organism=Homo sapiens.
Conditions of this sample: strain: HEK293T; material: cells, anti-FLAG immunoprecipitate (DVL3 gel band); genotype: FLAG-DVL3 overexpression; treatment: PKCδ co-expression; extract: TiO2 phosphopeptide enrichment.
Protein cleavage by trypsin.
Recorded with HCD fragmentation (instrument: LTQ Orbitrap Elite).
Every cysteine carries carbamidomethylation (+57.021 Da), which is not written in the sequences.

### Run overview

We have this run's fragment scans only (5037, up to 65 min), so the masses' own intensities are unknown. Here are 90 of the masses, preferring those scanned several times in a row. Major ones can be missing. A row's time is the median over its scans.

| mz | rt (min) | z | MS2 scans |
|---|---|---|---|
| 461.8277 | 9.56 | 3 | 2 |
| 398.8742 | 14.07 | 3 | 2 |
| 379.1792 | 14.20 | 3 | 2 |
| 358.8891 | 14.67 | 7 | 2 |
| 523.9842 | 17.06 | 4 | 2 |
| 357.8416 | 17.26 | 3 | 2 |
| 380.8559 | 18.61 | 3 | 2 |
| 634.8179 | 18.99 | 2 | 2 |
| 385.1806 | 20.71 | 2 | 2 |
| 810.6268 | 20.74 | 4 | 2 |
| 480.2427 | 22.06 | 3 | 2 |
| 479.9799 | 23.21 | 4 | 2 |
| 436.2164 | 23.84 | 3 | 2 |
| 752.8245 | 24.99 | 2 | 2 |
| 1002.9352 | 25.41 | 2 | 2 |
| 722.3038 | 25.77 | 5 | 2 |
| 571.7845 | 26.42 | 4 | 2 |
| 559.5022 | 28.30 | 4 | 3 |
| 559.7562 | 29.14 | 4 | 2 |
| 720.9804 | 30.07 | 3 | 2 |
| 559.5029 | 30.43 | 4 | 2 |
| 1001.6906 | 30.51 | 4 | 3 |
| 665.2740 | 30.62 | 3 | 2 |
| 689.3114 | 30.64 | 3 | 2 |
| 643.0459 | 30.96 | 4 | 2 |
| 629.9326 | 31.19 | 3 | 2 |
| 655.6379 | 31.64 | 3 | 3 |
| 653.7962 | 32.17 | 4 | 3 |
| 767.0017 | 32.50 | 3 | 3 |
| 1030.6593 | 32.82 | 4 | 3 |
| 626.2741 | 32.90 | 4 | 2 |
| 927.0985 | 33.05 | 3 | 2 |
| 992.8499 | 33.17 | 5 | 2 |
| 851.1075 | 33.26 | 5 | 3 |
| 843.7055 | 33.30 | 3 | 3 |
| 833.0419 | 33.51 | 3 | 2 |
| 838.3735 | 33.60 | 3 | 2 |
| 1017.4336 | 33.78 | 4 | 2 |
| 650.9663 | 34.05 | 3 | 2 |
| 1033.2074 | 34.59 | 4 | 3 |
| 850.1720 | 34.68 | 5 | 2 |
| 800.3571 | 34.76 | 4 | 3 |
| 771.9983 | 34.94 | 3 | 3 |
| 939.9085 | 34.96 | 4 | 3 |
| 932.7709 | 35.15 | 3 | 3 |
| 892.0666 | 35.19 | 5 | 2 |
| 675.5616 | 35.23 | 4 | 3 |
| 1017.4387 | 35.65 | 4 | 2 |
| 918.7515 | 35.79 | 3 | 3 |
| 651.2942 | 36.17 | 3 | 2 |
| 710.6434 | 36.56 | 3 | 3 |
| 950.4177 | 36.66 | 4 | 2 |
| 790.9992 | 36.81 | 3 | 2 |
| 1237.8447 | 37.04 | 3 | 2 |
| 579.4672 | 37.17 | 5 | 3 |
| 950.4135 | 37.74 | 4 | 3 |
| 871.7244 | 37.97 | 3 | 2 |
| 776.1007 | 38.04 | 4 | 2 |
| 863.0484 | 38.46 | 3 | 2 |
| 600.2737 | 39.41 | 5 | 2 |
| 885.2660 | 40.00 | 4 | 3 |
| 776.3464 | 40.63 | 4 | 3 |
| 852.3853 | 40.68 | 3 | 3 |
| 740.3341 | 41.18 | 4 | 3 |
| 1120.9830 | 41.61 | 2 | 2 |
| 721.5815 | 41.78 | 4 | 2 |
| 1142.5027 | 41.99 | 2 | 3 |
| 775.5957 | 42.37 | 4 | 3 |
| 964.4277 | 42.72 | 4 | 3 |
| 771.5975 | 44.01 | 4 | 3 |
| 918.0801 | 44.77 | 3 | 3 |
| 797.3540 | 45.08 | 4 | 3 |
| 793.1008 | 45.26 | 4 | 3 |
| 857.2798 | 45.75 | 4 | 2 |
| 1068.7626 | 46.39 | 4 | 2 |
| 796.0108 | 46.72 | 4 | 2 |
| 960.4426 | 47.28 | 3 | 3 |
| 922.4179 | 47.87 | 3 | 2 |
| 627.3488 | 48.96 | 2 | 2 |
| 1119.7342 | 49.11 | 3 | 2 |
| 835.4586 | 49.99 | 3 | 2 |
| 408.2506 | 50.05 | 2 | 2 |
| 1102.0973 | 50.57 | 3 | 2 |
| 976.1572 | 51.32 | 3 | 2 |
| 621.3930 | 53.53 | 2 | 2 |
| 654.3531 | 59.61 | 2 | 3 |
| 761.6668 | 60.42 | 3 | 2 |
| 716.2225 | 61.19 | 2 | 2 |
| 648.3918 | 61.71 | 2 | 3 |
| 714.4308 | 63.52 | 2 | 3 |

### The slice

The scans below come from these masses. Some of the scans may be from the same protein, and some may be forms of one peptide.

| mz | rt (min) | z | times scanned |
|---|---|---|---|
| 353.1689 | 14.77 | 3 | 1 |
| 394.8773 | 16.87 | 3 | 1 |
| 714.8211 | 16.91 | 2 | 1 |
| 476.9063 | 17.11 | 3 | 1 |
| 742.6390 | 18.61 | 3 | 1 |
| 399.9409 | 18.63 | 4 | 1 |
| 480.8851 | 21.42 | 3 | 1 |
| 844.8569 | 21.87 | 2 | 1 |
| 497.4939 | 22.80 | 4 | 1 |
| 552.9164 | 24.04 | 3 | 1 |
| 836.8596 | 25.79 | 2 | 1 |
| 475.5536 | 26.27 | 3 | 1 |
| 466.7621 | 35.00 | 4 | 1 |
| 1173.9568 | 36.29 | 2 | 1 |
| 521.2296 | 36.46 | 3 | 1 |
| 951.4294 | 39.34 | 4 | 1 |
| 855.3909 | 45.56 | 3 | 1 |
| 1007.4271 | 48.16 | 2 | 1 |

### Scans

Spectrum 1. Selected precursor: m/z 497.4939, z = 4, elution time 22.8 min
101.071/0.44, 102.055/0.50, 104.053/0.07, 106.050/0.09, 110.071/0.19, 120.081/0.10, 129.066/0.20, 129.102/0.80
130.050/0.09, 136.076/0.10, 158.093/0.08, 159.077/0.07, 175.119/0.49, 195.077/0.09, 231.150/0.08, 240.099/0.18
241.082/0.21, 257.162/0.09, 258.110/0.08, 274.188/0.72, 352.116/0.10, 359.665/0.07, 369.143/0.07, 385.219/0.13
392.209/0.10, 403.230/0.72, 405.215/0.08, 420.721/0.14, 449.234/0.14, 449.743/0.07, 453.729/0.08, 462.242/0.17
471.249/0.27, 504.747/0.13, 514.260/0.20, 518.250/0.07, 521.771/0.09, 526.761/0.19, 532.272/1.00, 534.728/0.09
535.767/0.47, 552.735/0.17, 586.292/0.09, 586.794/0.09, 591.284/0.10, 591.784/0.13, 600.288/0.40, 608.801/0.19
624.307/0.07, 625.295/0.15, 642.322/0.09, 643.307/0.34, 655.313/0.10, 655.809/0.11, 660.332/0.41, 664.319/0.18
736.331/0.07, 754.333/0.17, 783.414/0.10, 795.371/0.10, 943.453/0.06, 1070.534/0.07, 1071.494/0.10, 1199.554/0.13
Candidates: {"KFELQHGTEEQQEEVR": 0.99}
Source protein: Pre-mRNA-processing factor 6 (PRPF6, O94906)
Identified fragments: 101.071 is imm. Q, 102.055 is imm. E, 110.071 is imm. H, 120.081 is imm. F, 158.093 is y1-NH3, 159.077 is GT internal, 175.119 is y1, 240.099 is EQ-H2O internal, 257.162 is y2-NH3, 258.110 is EQ internal, 274.188 is y2, 385.219 is y3-H2O, 392.209 is b6^2, 403.230 is y3, 405.215 is b3, 420.721 is b7^2, 462.242 is b8-H2O^2, 471.249 is b8^2, 514.260 is y4-H2O, 526.761 is b9-H2O^2, 532.272 is y4, 535.767 is b9^2, 591.284 is b10-H2O^2, 591.784 is b10-H2O^2 iso1, 600.288 is b10^2, 642.322 is y5-H2O, 643.307 is y5-NH3, 655.313 is b11-H2O^2, 655.809 is b11-NH3^2, 660.332 is y5, 664.319 is b11^2, 783.414 is b6, 1070.534 is b9

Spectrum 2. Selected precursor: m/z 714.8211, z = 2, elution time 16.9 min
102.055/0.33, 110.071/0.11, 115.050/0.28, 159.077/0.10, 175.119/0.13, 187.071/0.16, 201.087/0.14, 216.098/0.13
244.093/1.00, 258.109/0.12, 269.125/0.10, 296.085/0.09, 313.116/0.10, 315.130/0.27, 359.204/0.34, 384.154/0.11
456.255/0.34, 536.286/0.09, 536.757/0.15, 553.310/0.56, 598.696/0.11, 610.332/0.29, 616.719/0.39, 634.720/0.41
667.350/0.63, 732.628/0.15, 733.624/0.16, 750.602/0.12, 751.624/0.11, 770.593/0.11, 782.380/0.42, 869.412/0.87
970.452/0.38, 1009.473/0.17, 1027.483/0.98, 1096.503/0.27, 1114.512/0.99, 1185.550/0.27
Candidates: {"GGEASGTSDGGPPPSR": 0.99}
Source protein: Segment polarity protein dishevelled homolog DVL-2 (DVL2, O14641)
Identified fragments: 102.055 is imm. E, 115.050 is b2, 159.077 is AS internal, 175.119 is y1, 187.071 is GE internal, 201.087 is EA internal, 216.098 is a3, 244.093 is b3, 258.109 is GEA internal, 315.130 is b4, 359.204 is y3, 384.154 is b5-H2O, 456.255 is y4, 536.286 is y5-NH3, 553.310 is y5, 610.332 is y6, 667.350 is y7, 782.380 is y8, 869.412 is y9, 970.452 is y10, 1009.473 is y11-H2O, 1027.483 is y11, 1096.503 is y12-H2O, 1114.512 is y12, 1185.550 is y13

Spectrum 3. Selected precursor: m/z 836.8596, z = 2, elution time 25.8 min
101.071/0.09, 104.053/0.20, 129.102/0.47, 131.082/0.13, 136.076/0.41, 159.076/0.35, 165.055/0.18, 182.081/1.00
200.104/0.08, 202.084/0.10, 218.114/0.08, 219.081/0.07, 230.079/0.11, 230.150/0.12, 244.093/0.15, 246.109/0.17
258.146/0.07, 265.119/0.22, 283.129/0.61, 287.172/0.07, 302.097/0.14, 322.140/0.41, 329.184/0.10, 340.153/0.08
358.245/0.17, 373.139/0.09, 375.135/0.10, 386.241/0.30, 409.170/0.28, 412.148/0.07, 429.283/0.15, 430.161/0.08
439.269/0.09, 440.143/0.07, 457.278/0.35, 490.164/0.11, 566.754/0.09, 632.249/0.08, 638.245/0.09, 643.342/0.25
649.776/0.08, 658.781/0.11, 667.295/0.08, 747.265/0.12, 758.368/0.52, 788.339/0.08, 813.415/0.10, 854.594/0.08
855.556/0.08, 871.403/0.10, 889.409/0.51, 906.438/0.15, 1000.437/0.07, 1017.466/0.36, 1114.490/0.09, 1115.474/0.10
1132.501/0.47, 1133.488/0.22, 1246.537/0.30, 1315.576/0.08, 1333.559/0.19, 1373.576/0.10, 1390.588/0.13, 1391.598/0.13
Candidates: {"KTGVAGEDMQDNSGTY": 0.99}
Source protein: Protein kinase C delta type (PRKCD, Q05655)
Identified fragments: 101.071 is imm. Q, 104.053 is imm. M, 131.082 is TG-CO internal, 136.076 is imm. Y, 159.076 is TG internal, 182.081 is y1, 202.084 is NS internal, 230.079 is DN internal, 230.150 is b2, 244.093 is QD internal, 246.109 is SGT internal, 258.146 is TGV internal, 265.119 is y2-H2O, 283.129 is y2, 287.172 is b3, 302.097 is GED internal, 322.140 is y3-H2O, 329.184 is TGVA internal, 340.153 is y3, 358.245 is a4, 373.139 is AGED internal, 375.135 is DMQ internal, 386.241 is b4, 409.170 is y4-H2O, 429.283 is a5, 439.269 is b5-H2O, 457.278 is b5, 490.164 is DMQD internal, 566.754 is b11^2, 638.245 is y6-H2O, 643.342 is b7, 658.781 is b13-NH3^2, 667.295 is b13^2, 758.368 is b8, 871.403 is b9-H2O, 889.409 is b9, 1000.437 is b10-NH3, 1017.466 is b10, 1114.490 is b11-H2O, 1115.474 is b11-NH3, 1132.501 is b11, 1246.537 is b12, 1333.559 is b13, 1373.576 is b14-NH3, 1390.588 is b14, 1391.598 is b14 iso1

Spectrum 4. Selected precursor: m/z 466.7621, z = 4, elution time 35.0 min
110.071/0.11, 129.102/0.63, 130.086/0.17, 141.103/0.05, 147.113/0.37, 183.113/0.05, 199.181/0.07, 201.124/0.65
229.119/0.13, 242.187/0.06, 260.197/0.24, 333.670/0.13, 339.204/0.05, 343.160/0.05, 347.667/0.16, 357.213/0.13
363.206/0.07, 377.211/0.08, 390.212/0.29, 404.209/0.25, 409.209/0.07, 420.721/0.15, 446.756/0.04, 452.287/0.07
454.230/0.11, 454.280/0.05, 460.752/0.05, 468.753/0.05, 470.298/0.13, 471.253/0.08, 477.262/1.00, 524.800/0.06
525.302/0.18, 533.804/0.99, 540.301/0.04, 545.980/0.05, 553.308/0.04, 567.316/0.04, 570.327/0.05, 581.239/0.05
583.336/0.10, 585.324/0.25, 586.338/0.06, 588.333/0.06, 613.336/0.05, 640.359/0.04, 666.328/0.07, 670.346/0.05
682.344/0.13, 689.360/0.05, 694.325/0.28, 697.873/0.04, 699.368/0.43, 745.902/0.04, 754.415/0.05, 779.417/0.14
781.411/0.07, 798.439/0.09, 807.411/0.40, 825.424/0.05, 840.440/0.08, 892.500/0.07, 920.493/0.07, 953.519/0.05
Candidates: {"DLKLDNVLLDRDGHIK": 0.99}
Source protein: Protein kinase C delta type (PRKCD, Q05655)
Identified fragments: 110.071 is imm. H, 129.102 is y1-H2O, 130.086 is y1-NH3, 147.113 is y1, 201.124 is a2, 229.119 is b2, 242.187 is y2-H2O, 260.197 is y2, 339.204 is b3-H2O, 343.160 is LDN internal, 357.213 is b3, 363.206 is y6^2, 420.721 is y7^2, 452.287 is b4-H2O, 454.280 is y4, 468.753 is y8-NH3^2, 470.298 is b4, 471.253 is KLDN internal, 477.262 is y8^2, 524.800 is y9-H2O^2, 533.804 is y9^2, 545.980 is y14^3, 567.316 is b5-H2O, 583.336 is y10^2, 585.324 is b5, 640.359 is y11^2, 682.344 is b6-NH3, 689.360 is y12-NH3^2, 697.873 is y12^2, 699.368 is b6, 745.902 is y13-NH3^2, 754.415 is y13^2, 781.411 is b7-NH3, 798.439 is b7, 840.440 is y7, 953.519 is y8

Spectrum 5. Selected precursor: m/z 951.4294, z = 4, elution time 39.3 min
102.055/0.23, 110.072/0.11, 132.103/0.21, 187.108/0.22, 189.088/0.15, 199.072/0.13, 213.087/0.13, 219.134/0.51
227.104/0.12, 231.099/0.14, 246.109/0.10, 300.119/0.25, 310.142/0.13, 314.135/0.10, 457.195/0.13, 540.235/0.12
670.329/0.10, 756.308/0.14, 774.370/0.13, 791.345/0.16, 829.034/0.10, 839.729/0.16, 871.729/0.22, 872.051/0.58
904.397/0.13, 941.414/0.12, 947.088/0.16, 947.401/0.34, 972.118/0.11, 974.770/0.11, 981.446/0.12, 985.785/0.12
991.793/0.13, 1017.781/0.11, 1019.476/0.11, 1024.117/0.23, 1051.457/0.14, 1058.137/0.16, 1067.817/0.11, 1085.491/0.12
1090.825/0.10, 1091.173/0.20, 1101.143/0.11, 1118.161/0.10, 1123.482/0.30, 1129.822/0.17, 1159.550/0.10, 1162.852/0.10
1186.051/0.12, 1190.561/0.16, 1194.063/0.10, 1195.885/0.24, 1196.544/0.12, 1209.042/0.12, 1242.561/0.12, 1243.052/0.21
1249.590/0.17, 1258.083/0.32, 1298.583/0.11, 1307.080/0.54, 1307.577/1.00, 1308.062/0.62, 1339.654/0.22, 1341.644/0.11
Candidates: {"TSGIGDSRPPSFHPNVS[Phospho]SSHENLEPETETESVVSL": 0.40, "TSGIGDSRPPSFHPNVSSS[Phospho]HENLEPETETESVVSL": 0.25, "TSGIGDSRPPSFHPNVSS[Phospho]SHENLEPETETESVVSL": 0.25}
Source protein: Segment polarity protein dishevelled homolog DVL-2 (DVL2, O14641)
Identified fragments for the leading candidate: 102.055 is imm. E, 110.072 is imm. H, 132.103 is y1, 189.088 is b2, 219.134 is y2, 246.109 is b3, 457.195 is EPET internal, 670.329 is b13^2, 774.370 is b8, 871.729 is b24^3, 947.088 is b26^3, 1129.822 is y30^3, 1190.561 is y11, 1242.561 is b23^2, 1258.083 is b24-H3PO4^2, 1298.583 is b24-NH3^2, 1307.080 is b24^2, 1307.577 is b24^2 iso1, 1339.654 is b13

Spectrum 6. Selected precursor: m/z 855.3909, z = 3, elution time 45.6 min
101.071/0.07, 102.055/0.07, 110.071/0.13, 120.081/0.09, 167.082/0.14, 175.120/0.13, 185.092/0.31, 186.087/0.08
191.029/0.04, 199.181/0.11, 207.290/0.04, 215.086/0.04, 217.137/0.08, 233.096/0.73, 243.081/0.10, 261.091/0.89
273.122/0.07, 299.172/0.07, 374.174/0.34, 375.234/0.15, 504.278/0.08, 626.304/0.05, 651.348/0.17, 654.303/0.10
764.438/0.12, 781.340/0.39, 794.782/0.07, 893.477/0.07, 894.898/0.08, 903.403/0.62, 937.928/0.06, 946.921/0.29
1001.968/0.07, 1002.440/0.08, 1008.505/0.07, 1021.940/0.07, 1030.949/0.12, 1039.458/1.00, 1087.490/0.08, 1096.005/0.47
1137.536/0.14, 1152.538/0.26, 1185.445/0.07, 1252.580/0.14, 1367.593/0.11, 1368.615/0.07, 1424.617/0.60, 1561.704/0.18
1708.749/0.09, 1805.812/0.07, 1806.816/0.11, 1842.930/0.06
Candidates: {"EMLIGQSPFHGDDEDELFESIR": 0.99}
Source protein: Protein kinase C delta type (PRKCD, Q05655)
Identified fragments: 101.071 is imm. Q, 102.055 is a1, 110.071 is imm. H, 120.081 is imm. F, 167.082 is SP-H2O internal, 175.120 is y1, 185.092 is SP internal, 186.087 is GQ internal, 233.096 is a2, 243.081 is b2-H2O, 261.091 is b2, 273.122 is GQS internal, 299.172 is IGQ internal, 374.174 is b3, 375.234 is y3, 504.278 is y4, 651.348 is y5, 764.438 is y6, 781.340 is y13^2, 893.477 is y7, 894.898 is y15-NH3^2, 903.403 is y15^2, 937.928 is y16-H2O^2, 946.921 is y16^2, 1002.440 is y17-NH3^2, 1008.505 is y8, 1021.940 is b18-H2O^2, 1030.949 is b18^2, 1039.458 is y18^2, 1087.490 is y19-NH3^2, 1096.005 is y19^2, 1137.536 is y9, 1152.538 is y20^2, 1252.580 is y10, 1367.593 is y11, 1424.617 is y12, 1561.704 is y13, 1708.749 is y14, 1805.812 is y15, 1806.816 is y15 iso1

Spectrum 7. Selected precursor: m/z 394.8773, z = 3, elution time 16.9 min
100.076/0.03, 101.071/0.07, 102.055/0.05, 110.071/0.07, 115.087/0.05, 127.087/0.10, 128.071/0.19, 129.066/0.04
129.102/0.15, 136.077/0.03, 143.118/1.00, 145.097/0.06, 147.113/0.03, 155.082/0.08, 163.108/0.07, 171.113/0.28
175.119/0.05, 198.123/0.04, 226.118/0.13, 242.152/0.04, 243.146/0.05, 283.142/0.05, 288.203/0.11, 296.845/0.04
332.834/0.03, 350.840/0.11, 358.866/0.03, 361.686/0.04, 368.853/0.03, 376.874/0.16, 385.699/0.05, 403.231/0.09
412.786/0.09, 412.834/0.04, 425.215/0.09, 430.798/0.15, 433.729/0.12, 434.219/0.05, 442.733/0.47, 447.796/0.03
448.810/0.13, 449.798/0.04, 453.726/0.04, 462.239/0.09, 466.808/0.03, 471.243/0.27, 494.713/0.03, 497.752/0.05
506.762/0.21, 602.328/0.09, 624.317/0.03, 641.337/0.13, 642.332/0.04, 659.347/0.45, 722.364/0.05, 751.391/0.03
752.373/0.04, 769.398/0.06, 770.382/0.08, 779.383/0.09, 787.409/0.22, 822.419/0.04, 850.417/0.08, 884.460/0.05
Candidates: {"LGAGPQGAQEVR": 0.99}
Source protein: Ribosomal protein S6 kinase alpha-4 (RPS6KA4, O75676)
Identified fragments: 101.071 is imm. Q, 102.055 is imm. E, 127.087 is GP-CO internal, 129.066 is GA internal, 143.118 is a2, 155.082 is GP internal, 171.113 is b2, 175.119 is y1, 198.123 is PQ-CO internal, 226.118 is PQ internal, 242.152 is b3, 283.142 is GPQ internal, 403.231 is y3, 433.729 is y8-H2O^2, 434.219 is y8-NH3^2, 442.733 is y8^2, 462.239 is y9-H2O^2, 471.243 is y9^2, 497.752 is y10-H2O^2, 506.762 is y10^2, 602.328 is y5, 641.337 is y6-H2O, 659.347 is y6, 769.398 is y7-H2O, 770.382 is y7-NH3, 787.409 is y7, 884.460 is y8

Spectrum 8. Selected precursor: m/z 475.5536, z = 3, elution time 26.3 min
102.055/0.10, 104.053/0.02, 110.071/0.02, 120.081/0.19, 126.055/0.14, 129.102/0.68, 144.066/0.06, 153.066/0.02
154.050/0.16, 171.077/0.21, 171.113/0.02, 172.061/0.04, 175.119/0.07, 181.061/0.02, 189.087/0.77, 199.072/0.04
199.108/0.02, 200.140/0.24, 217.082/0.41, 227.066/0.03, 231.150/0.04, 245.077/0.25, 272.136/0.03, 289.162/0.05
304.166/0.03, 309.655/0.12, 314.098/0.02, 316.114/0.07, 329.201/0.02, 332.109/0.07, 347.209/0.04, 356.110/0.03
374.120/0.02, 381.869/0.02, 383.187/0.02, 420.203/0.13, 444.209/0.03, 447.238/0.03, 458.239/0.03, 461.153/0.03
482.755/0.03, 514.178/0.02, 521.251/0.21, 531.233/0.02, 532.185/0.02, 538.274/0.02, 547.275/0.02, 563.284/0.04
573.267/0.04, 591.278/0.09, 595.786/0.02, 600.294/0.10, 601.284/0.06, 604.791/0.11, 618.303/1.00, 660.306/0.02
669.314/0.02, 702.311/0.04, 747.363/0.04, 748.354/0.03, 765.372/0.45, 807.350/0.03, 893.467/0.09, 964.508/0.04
Candidates: {"SEDEAKFPTMNR": 0.99}
Source protein: Protein kinase C delta type (PRKCD, Q05655)
Identified fragments: 102.055 is imm. E, 104.053 is imm. M, 120.081 is imm. F, 171.113 is PT-CO internal, 175.119 is y1, 189.087 is a2, 199.072 is b2-H2O, 199.108 is PT internal, 200.140 is AK internal, 217.082 is b2, 227.066 is ED-H2O internal, 245.077 is ED internal, 272.136 is y2-NH3, 289.162 is y2, 309.655 is y5^2, 314.098 is b3-H2O, 316.114 is DEA internal, 332.109 is b3, 347.209 is AKF internal, 356.110 is EDE-H2O internal, 374.120 is EDE internal, 383.187 is y6^2, 420.203 is y3, 444.209 is DEAK internal, 447.238 is y7^2, 461.153 is b4, 482.755 is y8^2, 514.178 is b5-H2O, 521.251 is y4, 532.185 is b5, 538.274 is y9-H2O^2, 547.275 is y9^2, 595.786 is y10-H2O^2, 600.294 is y5-H2O, 604.791 is y10^2, 618.303 is y5, 660.306 is y11-H2O^2, 669.314 is y11^2, 747.363 is y6-H2O, 765.372 is y6, 807.350 is b7, 893.467 is y7, 964.508 is y8

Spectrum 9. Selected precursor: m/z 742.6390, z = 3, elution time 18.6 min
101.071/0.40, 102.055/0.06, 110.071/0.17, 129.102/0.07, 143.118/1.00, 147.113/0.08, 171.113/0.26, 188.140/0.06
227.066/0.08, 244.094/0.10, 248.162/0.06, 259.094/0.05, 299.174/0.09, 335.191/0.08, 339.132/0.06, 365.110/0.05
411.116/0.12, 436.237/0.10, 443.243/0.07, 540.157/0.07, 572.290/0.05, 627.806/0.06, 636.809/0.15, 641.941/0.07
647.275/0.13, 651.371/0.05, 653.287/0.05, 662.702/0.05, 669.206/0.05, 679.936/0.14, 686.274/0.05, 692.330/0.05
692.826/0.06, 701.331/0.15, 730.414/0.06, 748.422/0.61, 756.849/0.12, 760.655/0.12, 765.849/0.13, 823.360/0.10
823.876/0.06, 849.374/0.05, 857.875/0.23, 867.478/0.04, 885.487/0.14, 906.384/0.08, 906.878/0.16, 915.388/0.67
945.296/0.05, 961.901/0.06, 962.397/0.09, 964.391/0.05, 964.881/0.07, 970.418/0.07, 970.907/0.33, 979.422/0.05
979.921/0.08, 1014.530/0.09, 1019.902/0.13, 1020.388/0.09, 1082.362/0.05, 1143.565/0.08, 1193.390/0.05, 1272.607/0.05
Candidates: {"GLQDS[Phospho]DEEEEEHPSKTSTK": 0.99}
Source protein: Nuclear pore complex protein Nup98-Nup96 (NUP98, P52948)
Identified fragments: 101.071 is imm. Q, 102.055 is imm. E, 110.071 is imm. H, 129.102 is y1-H2O, 143.118 is a2, 147.113 is y1, 171.113 is b2, 244.094 is QD internal, 248.162 is y2, 259.094 is EE internal, 299.174 is b3, 335.191 is y3, 436.237 is y4, 443.243 is y8^2, 572.290 is y10^2, 627.806 is y11-H2O^2, 636.809 is y11^2, 651.371 is y6, 692.330 is y12-H2O^2, 692.826 is y12-NH3^2, 701.331 is y12^2, 730.414 is y7-H2O, 748.422 is y7, 756.849 is y13-H2O^2, 765.849 is y13^2, 823.360 is y14^2, 857.875 is y15-H3PO4^2, 867.478 is y8-H2O, 885.487 is y8, 906.878 is y15^2, 915.388 is y16-H3PO4^2, 964.391 is y16^2, 979.422 is y17-H3PO4^2, 979.921 is y17-H3PO4^2 iso1, 1014.530 is y9, 1019.902 is y17-NH3^2, 1143.565 is y10, 1272.607 is y11

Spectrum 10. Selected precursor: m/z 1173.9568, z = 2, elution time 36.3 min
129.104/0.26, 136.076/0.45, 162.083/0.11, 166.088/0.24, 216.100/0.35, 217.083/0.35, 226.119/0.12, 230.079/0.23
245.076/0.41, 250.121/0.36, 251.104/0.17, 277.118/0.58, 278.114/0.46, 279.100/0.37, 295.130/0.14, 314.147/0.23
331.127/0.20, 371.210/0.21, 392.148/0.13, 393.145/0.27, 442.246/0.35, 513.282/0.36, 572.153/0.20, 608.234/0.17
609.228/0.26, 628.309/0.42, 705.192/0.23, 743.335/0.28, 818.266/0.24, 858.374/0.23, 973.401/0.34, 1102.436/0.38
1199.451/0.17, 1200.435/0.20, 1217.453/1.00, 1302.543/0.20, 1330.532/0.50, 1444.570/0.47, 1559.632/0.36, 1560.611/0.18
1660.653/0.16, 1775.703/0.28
Candidates: {"KNQAADDDDEDLNDTNYDEF": 0.99}
Source protein: Pre-mRNA-processing factor 6 (PRPF6, O94906)
Identified fragments: 136.076 is imm. Y, 166.088 is y1, 216.100 is TN internal, 217.083 is DT internal, 226.119 is b2-NH3, 230.079 is ND internal, 245.076 is DE internal, 250.121 is NY-CO internal, 251.104 is YD-CO internal, 277.118 is y2-H2O, 278.114 is NY internal, 279.100 is YD internal, 295.130 is y2, 314.147 is NQA internal, 331.127 is NDT internal, 371.210 is b3, 392.148 is y3-H2O, 393.145 is NYD internal, 442.246 is b4, 513.282 is b5, 609.228 is b11^2, 628.309 is b6, 743.335 is b7, 858.374 is b8, 973.401 is b9, 1102.436 is b10, 1199.451 is b11-H2O, 1200.435 is b11-NH3, 1217.453 is b11, 1330.532 is b12, 1444.570 is b13, 1559.632 is b14, 1660.653 is b15

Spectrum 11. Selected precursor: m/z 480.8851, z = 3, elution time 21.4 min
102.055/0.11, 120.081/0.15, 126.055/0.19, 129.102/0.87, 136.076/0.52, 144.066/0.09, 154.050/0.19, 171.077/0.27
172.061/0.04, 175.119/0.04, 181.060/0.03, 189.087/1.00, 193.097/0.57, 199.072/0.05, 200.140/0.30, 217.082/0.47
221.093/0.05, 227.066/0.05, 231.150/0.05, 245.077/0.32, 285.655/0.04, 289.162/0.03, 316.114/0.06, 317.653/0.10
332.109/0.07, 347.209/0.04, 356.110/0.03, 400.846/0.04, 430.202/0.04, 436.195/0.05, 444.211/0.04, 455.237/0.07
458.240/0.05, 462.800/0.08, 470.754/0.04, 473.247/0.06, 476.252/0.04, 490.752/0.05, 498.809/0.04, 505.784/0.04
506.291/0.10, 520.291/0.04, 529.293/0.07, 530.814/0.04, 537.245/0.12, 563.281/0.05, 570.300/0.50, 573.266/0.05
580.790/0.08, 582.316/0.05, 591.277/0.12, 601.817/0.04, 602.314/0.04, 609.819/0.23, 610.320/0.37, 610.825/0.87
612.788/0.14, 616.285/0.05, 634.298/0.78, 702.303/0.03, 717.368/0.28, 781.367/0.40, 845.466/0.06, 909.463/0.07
Compared with scan 8, the neutral mass is about 15.99 Da heavier. The peaks in common include scan 8's b2, b3, y1 and y2. Moved by the same mass, divided by the ion's charge: that scan's y3 to 436.195, y4 to 537.245, y5 to 634.298, y5^2 to 317.653, y6 to 781.367.
Candidates: {"SEDEAKFPTM[Oxidation]NR": 0.99}
Source protein: Protein kinase C delta type (PRKCD, Q05655)
Identified fragments: 102.055 is imm. E, 120.081 is imm. F, 175.119 is y1, 189.087 is a2, 199.072 is b2-H2O, 217.082 is b2, 285.655 is y5-CH4SO^2, 289.162 is y2, 316.114 is DEA internal, 317.653 is y5^2, 332.109 is b3, 347.209 is AKF internal, 436.195 is y3, 444.211 is DEAK internal, 455.237 is y7^2, 473.247 is y4-CH4SO, 476.252 is EAKF internal, 490.752 is y8^2, 537.245 is y4, 570.300 is y5-CH4SO, 580.790 is y10-CH4SO^2, 612.788 is y10^2, 616.285 is y5-H2O, 634.298 is y5, 717.368 is y6-CH4SO, 781.367 is y6, 845.466 is y7-CH4SO, 909.463 is y7

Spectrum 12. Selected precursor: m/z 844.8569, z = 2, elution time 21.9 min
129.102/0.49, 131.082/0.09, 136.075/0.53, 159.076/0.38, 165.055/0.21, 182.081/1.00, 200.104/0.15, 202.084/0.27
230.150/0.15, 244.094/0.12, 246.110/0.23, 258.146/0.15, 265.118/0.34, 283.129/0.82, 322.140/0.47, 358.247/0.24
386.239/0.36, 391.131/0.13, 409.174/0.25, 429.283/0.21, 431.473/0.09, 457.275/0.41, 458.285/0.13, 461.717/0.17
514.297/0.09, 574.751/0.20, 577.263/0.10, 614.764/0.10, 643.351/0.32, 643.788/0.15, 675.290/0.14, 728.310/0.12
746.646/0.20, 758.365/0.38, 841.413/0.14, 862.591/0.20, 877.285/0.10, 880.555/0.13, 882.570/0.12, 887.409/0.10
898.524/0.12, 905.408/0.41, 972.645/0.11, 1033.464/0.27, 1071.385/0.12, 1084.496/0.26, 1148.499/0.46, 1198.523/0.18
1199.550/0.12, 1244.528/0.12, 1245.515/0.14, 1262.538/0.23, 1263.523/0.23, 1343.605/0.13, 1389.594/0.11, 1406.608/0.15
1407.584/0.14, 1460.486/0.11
Against scan 3, this peptide measures about 15.99 Da heavier. The peaks in common include that scan's b2, b4, b5, b7, b8, y1 and y2. Moved by the same mass, divided by the ion's charge: scan 3's b9 to 905.408, b10 to 1033.464, b11 to 1148.499, b11^2 to 574.751, b12 to 1262.538.
Candidates: {"KTGVAGEDM[Oxidation]QDNSGTY": 0.99}
Source protein: Protein kinase C delta type (PRKCD, Q05655)
Identified fragments: 131.082 is TG-CO internal, 136.075 is imm. Y, 159.076 is TG internal, 182.081 is y1, 202.084 is NS internal, 230.150 is b2, 244.094 is QD internal, 246.110 is SGT internal, 258.146 is TGV internal, 265.118 is y2-H2O, 283.129 is y2, 322.140 is y3-H2O, 358.247 is a4, 386.239 is b4, 391.131 is DM[Oxidation]Q internal, 409.174 is y4-H2O, 429.283 is a5, 457.275 is b5, 514.297 is b6, 574.751 is b11^2, 643.351 is b7, 675.290 is b13^2, 758.365 is b8, 887.409 is b9-H2O, 905.408 is b9, 1033.464 is b10, 1084.496 is b11-CH4SO, 1148.499 is b11, 1244.528 is b12-H2O, 1245.515 is b12-NH3, 1262.538 is b12, 1406.608 is b14

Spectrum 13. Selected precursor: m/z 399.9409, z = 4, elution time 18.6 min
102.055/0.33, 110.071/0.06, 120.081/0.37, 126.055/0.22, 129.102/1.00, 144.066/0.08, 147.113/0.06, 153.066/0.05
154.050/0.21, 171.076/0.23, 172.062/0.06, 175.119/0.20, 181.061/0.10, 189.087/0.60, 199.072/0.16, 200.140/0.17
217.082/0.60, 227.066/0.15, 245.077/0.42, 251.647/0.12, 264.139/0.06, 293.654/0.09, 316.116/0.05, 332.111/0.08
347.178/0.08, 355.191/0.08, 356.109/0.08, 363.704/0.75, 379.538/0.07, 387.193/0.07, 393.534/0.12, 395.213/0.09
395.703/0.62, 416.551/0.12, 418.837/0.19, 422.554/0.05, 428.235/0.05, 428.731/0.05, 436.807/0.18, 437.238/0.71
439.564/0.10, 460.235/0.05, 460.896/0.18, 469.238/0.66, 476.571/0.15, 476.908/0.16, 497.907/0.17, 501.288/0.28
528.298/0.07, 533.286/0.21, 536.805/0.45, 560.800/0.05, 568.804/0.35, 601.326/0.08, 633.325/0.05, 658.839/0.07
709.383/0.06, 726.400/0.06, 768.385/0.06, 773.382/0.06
Relative to scan 11, the neutral mass is about 156.10 Da heavier. Recurring here: scan 11's b2, b3 and y1. Shifted by that mass, divided by the ion's charge: scan 11's y5^2 to 395.703 (y6^2 here), y7^2 to 533.286 (y8^2 here), y8^2 to 568.804 (y9^2 here).
Candidates: {"SEDEAKFPTM[Oxidation]NRR": 0.99}
Source protein: Protein kinase C delta type (PRKCD, Q05655)
Identified fragments: 102.055 is imm. E, 120.081 is imm. F, 175.119 is y1, 189.087 is a2, 199.072 is b2-H2O, 217.082 is b2, 264.139 is y6^3, 316.116 is DEA internal, 332.111 is b3, 347.178 is y5^2, 363.704 is y6-CH4SO^2, 379.538 is y9^3, 387.193 is y6-NH3^2, 395.703 is y6^2, 422.554 is y10^3, 428.235 is y3-NH3, 437.238 is y7-CH4SO^2, 460.235 is y7-H2O^2, 460.896 is y11^3, 469.238 is y7^2, 501.288 is y8-CH4SO^2, 528.298 is y4-CH4SO, 533.286 is y8^2, 536.805 is y9-CH4SO^2, 568.804 is y9^2, 601.326 is y10-CH4SO^2, 633.325 is y10^2, 726.400 is y6-CH4SO

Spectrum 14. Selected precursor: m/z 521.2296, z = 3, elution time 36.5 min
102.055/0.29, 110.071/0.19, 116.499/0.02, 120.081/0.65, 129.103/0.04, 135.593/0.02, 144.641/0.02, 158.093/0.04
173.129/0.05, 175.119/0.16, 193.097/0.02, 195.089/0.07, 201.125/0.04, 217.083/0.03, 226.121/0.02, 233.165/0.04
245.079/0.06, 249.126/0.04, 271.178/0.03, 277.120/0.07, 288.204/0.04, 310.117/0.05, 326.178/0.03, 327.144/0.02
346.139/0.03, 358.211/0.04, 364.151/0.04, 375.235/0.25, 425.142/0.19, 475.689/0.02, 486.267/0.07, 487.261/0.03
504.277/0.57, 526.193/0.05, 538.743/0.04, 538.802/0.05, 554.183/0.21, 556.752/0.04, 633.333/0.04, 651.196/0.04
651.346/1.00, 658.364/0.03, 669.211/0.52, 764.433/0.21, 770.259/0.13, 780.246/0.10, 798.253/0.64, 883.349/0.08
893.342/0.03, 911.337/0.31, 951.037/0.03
Relative to scan 6, this peptide measures about 1002.48 Da lighter. Shared peaks include that scan's y1, y3, y4, y5 and y6.
Candidates: {"HGDDEDELFESIR": 0.99}
Source protein: Protein kinase C delta type (PRKCD, Q05655)
Identified fragments: 102.055 is imm. E, 110.071 is imm. H, 120.081 is imm. F, 158.093 is y1-NH3, 173.129 is SI-CO internal, 175.119 is y1, 195.089 is b2, 201.125 is SI internal, 217.083 is ES internal, 245.079 is DE internal, 249.126 is FE-CO internal, 271.178 is y2-NH3, 277.120 is FE internal, 288.204 is y2, 310.117 is b3, 326.178 is y5^2, 346.139 is FES-H2O internal, 358.211 is y3-NH3, 364.151 is FES internal, 375.235 is y3, 425.142 is b4, 486.267 is y4-H2O, 504.277 is y4, 526.193 is a5, 554.183 is b5, 633.333 is y5-H2O, 651.196 is b6-H2O, 651.346 is y5, 669.211 is b6, 764.433 is y6, 770.259 is a7, 780.246 is b7-H2O, 798.253 is b7, 883.349 is a8, 911.337 is b8

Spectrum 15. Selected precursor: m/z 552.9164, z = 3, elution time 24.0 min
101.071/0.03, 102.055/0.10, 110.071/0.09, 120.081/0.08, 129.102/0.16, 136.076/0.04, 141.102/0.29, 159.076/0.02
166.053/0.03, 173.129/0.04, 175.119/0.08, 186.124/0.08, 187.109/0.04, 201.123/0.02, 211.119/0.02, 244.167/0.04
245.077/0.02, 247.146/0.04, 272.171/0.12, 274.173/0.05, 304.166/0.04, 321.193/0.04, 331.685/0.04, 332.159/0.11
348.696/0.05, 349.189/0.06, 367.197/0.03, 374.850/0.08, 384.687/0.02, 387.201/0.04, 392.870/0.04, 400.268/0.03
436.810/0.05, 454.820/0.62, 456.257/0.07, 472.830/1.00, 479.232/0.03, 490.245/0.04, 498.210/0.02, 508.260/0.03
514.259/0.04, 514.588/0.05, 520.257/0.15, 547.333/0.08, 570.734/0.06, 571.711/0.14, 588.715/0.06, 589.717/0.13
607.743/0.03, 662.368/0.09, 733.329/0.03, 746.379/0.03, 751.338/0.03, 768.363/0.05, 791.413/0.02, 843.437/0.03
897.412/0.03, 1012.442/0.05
Candidates: {"ARLDQS[Phospho]DEDFKPR": 0.99}
Source protein: Chondroitin sulfate glucuronyltransferase (CHPF2, Q9P2E5)
Identified fragments: 101.071 is imm. Q, 102.055 is imm. E, 120.081 is imm. F, 175.119 is y1, 211.119 is b2-NH3, 272.171 is y2, 274.173 is y4^2, 331.685 is y5^2, 384.687 is b7-H3PO4^2, 387.201 is y6-H2O^2, 400.268 is y3, 456.257 is b4, 520.257 is precursor-H3PO4^3, 547.333 is y4, 662.368 is y5, 768.363 is b7-H3PO4, 791.413 is y6, 897.412 is b8-H3PO4, 1012.442 is b9-H3PO4

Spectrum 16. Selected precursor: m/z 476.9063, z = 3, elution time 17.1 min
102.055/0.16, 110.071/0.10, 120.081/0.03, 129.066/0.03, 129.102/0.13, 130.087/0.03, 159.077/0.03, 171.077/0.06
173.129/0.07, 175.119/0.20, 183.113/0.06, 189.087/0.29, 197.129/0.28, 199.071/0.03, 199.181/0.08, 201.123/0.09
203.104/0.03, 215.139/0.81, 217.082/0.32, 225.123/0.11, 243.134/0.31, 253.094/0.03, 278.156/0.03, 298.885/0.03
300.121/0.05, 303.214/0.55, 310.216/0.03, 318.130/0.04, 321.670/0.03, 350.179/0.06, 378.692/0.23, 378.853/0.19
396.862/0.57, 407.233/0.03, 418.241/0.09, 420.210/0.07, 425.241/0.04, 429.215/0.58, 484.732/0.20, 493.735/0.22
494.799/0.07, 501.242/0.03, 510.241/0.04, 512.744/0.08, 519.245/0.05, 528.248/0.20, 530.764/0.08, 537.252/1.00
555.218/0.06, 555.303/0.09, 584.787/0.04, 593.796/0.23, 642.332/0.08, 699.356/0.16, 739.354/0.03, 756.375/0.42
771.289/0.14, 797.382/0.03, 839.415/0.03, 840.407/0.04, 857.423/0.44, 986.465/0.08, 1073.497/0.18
Candidates: {"ELISETGGSHDKR": 0.99}
Source protein: Interleukin enhancer-binding factor 3 (ILF3, Q12906) (or a close relative)
Identified fragments: 102.055 is a1, 110.071 is imm. H, 159.077 is TG internal, 173.129 is IS-CO internal, 175.119 is y1, 183.113 is IS-H2O internal, 189.087 is SE-CO internal, 199.071 is SE-H2O internal, 201.123 is IS internal, 215.139 is a2, 217.082 is SE internal, 225.123 is b2-H2O, 243.134 is b2, 253.094 is HD internal, 278.156 is y4^2, 300.121 is SET-H2O internal, 303.214 is y2, 318.130 is SET internal, 321.670 is y5^2, 350.179 is y6^2, 378.692 is y7^2, 418.241 is y3, 420.210 is y8-H2O^2, 425.241 is b4-H2O, 429.215 is y8^2, 484.732 is y9-H2O^2, 493.735 is y9^2, 528.248 is y10-H2O^2, 537.252 is y10^2, 555.303 is y4, 584.787 is y11-H2O^2, 593.796 is y11^2, 642.332 is y5, 699.356 is y6, 739.354 is y7-NH3, 756.375 is y7, 839.415 is y8-H2O, 857.423 is y8, 986.465 is y9, 1073.497 is y10

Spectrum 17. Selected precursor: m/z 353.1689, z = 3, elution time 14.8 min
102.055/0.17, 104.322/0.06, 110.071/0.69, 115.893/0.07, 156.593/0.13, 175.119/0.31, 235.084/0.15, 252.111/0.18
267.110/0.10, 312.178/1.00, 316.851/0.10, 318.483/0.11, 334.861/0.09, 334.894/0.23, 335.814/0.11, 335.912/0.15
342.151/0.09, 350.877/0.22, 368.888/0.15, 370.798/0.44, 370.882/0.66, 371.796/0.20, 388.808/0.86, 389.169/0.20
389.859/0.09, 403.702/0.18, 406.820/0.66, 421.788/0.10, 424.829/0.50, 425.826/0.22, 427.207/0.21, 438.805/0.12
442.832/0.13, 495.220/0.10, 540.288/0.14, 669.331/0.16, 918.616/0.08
Candidates: {"NHHELDHR": 0.99}
Source protein: Transducin-like enhancer protein 3 (TLE3, Q04726)
Identified fragments: 102.055 is imm. E, 110.071 is imm. H, 156.593 is y2^2, 175.119 is y1, 235.084 is b2-NH3, 252.111 is b2, 312.178 is y2, 389.169 is b3, 403.702 is y6^2, 427.207 is y3, 495.220 is HELD internal, 540.288 is y4, 669.331 is y5

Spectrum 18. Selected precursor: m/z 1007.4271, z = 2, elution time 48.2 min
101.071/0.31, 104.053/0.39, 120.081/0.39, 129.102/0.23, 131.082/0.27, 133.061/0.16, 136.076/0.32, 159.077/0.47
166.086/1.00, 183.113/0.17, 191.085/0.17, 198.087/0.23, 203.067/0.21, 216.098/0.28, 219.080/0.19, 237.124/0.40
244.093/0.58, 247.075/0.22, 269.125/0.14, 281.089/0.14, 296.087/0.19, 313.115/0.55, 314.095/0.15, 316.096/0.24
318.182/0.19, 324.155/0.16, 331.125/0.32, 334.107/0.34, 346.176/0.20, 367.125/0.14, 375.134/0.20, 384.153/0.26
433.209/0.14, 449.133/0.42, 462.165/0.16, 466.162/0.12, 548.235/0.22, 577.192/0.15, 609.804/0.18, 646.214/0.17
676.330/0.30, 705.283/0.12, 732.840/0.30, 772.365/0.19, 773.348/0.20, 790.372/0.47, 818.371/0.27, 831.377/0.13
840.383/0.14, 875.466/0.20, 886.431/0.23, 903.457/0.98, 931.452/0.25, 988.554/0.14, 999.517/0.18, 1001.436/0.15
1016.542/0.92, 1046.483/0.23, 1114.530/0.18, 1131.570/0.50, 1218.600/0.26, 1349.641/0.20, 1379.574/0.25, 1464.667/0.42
Candidates: {"LS[Phospho]YSDKNLIDSMDQSAF": 0.90, "LSYS[Phospho]DKNLIDSMDQSAF": 0.10}
Source protein: Protein kinase C delta type (PRKCD, Q05655)
Identified fragments for the leading candidate: 101.071 is imm. Q, 104.053 is imm. M, 120.081 is imm. F, 131.082 is SA-CO internal, 136.076 is imm. Y, 159.077 is SA internal, 166.086 is y1, 183.113 is b2-H3PO4, 191.085 is SM-CO internal, 198.087 is QS-H2O internal, 203.067 is SD internal, 216.098 is QS internal, 219.080 is SM internal, 237.124 is y2, 244.093 is DQ internal, 247.075 is MD internal, 281.089 is b2, 313.115 is DQS-H2O internal, 316.096 is DSM-H2O internal, 324.155 is y3, 331.125 is DQS internal, 334.107 is DSM internal, 346.176 is b3-H3PO4, 375.134 is MDQ internal, 433.209 is b4-H3PO4, 449.133 is DSMD internal, 462.165 is SMDQ internal, 548.235 is b5-H3PO4, 609.804 is b11-H3PO4^2, 646.214 is b5, 676.330 is b6-H3PO4, 732.840 is b13-H3PO4^2, 790.372 is b7-H3PO4, 840.383 is b15-H3PO4^2, 903.457 is b8-H3PO4, 1001.436 is b8, 1016.542 is b9-H3PO4, 1114.530 is b9, 1131.570 is b10-H3PO4, 1218.600 is b11-H3PO4, 1349.641 is b12-H3PO4, 1464.667 is b13-H3PO4

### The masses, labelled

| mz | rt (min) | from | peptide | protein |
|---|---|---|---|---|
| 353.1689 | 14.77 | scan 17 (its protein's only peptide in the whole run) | NHHELDHR | TLE3 (rests on one peptide) |
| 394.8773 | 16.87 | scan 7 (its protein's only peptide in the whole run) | LGAGPQGAQEVR | RPS6KA4 (rests on one peptide) |
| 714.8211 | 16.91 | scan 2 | GGEASGTSDGGPPPSR | DVL2 |
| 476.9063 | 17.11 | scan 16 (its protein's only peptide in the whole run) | ELISETGGSHDKR | ILF3 (or a close relative) (rests on one peptide) |
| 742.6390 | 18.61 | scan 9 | GLQDS[Phospho]DEEEEEHPSKTSTK | NUP98 |
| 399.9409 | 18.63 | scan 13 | SEDEAKFPTM[Oxidation]NRR | PRKCD |
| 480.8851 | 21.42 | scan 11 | SEDEAKFPTM[Oxidation]NR | PRKCD |
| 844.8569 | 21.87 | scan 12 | KTGVAGEDM[Oxidation]QDNSGTY | PRKCD |
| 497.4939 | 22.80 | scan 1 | KFELQHGTEEQQEEVR | PRPF6 |
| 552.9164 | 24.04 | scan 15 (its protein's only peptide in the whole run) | ARLDQS[Phospho]DEDFKPR | CHPF2 (rests on one peptide) |
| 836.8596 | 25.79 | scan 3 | KTGVAGEDMQDNSGTY | PRKCD |
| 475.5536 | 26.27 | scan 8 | SEDEAKFPTMNR | PRKCD |
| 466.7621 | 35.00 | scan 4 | DLKLDNVLLDRDGHIK | PRKCD |
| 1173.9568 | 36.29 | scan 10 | KNQAADDDDEDLNDTNYDEF | PRPF6 |
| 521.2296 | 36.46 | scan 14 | HGDDEDELFESIR | PRKCD |
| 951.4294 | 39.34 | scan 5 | TSGIGDSRPPSFHPNVS[Phospho]SSHENLEPETETESVVSL (site uncertain) | DVL2 |
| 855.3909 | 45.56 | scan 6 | EMLIGQSPFHGDDEDELFESIR | PRKCD |
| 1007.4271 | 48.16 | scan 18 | LS[Phospho]YSDKNLIDSMDQSAF (site uncertain) | PRKCD |

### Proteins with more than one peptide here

- Scans 1 and 10: 2 peptides of Pre-mRNA-processing factor 6 (PRPF6, O94906). These scans cover residues 62-81 and 883-898 of its 941 residues.
- Scans 2 and 5: 2 peptides of Segment polarity protein dishevelled homolog DVL-2 (DVL2, O14641). These scans cover residues 125-159 and 634-649 of its 736 residues.
- Scans 3, 4, 6, 8, 11, 12, 13, 14 and 18: 7 peptides of Protein kinase C delta type (PRKCD, Q05655). These scans cover residues 133-145, 319-334, 473-488, 540-561 and 644-660 of its 676 residues.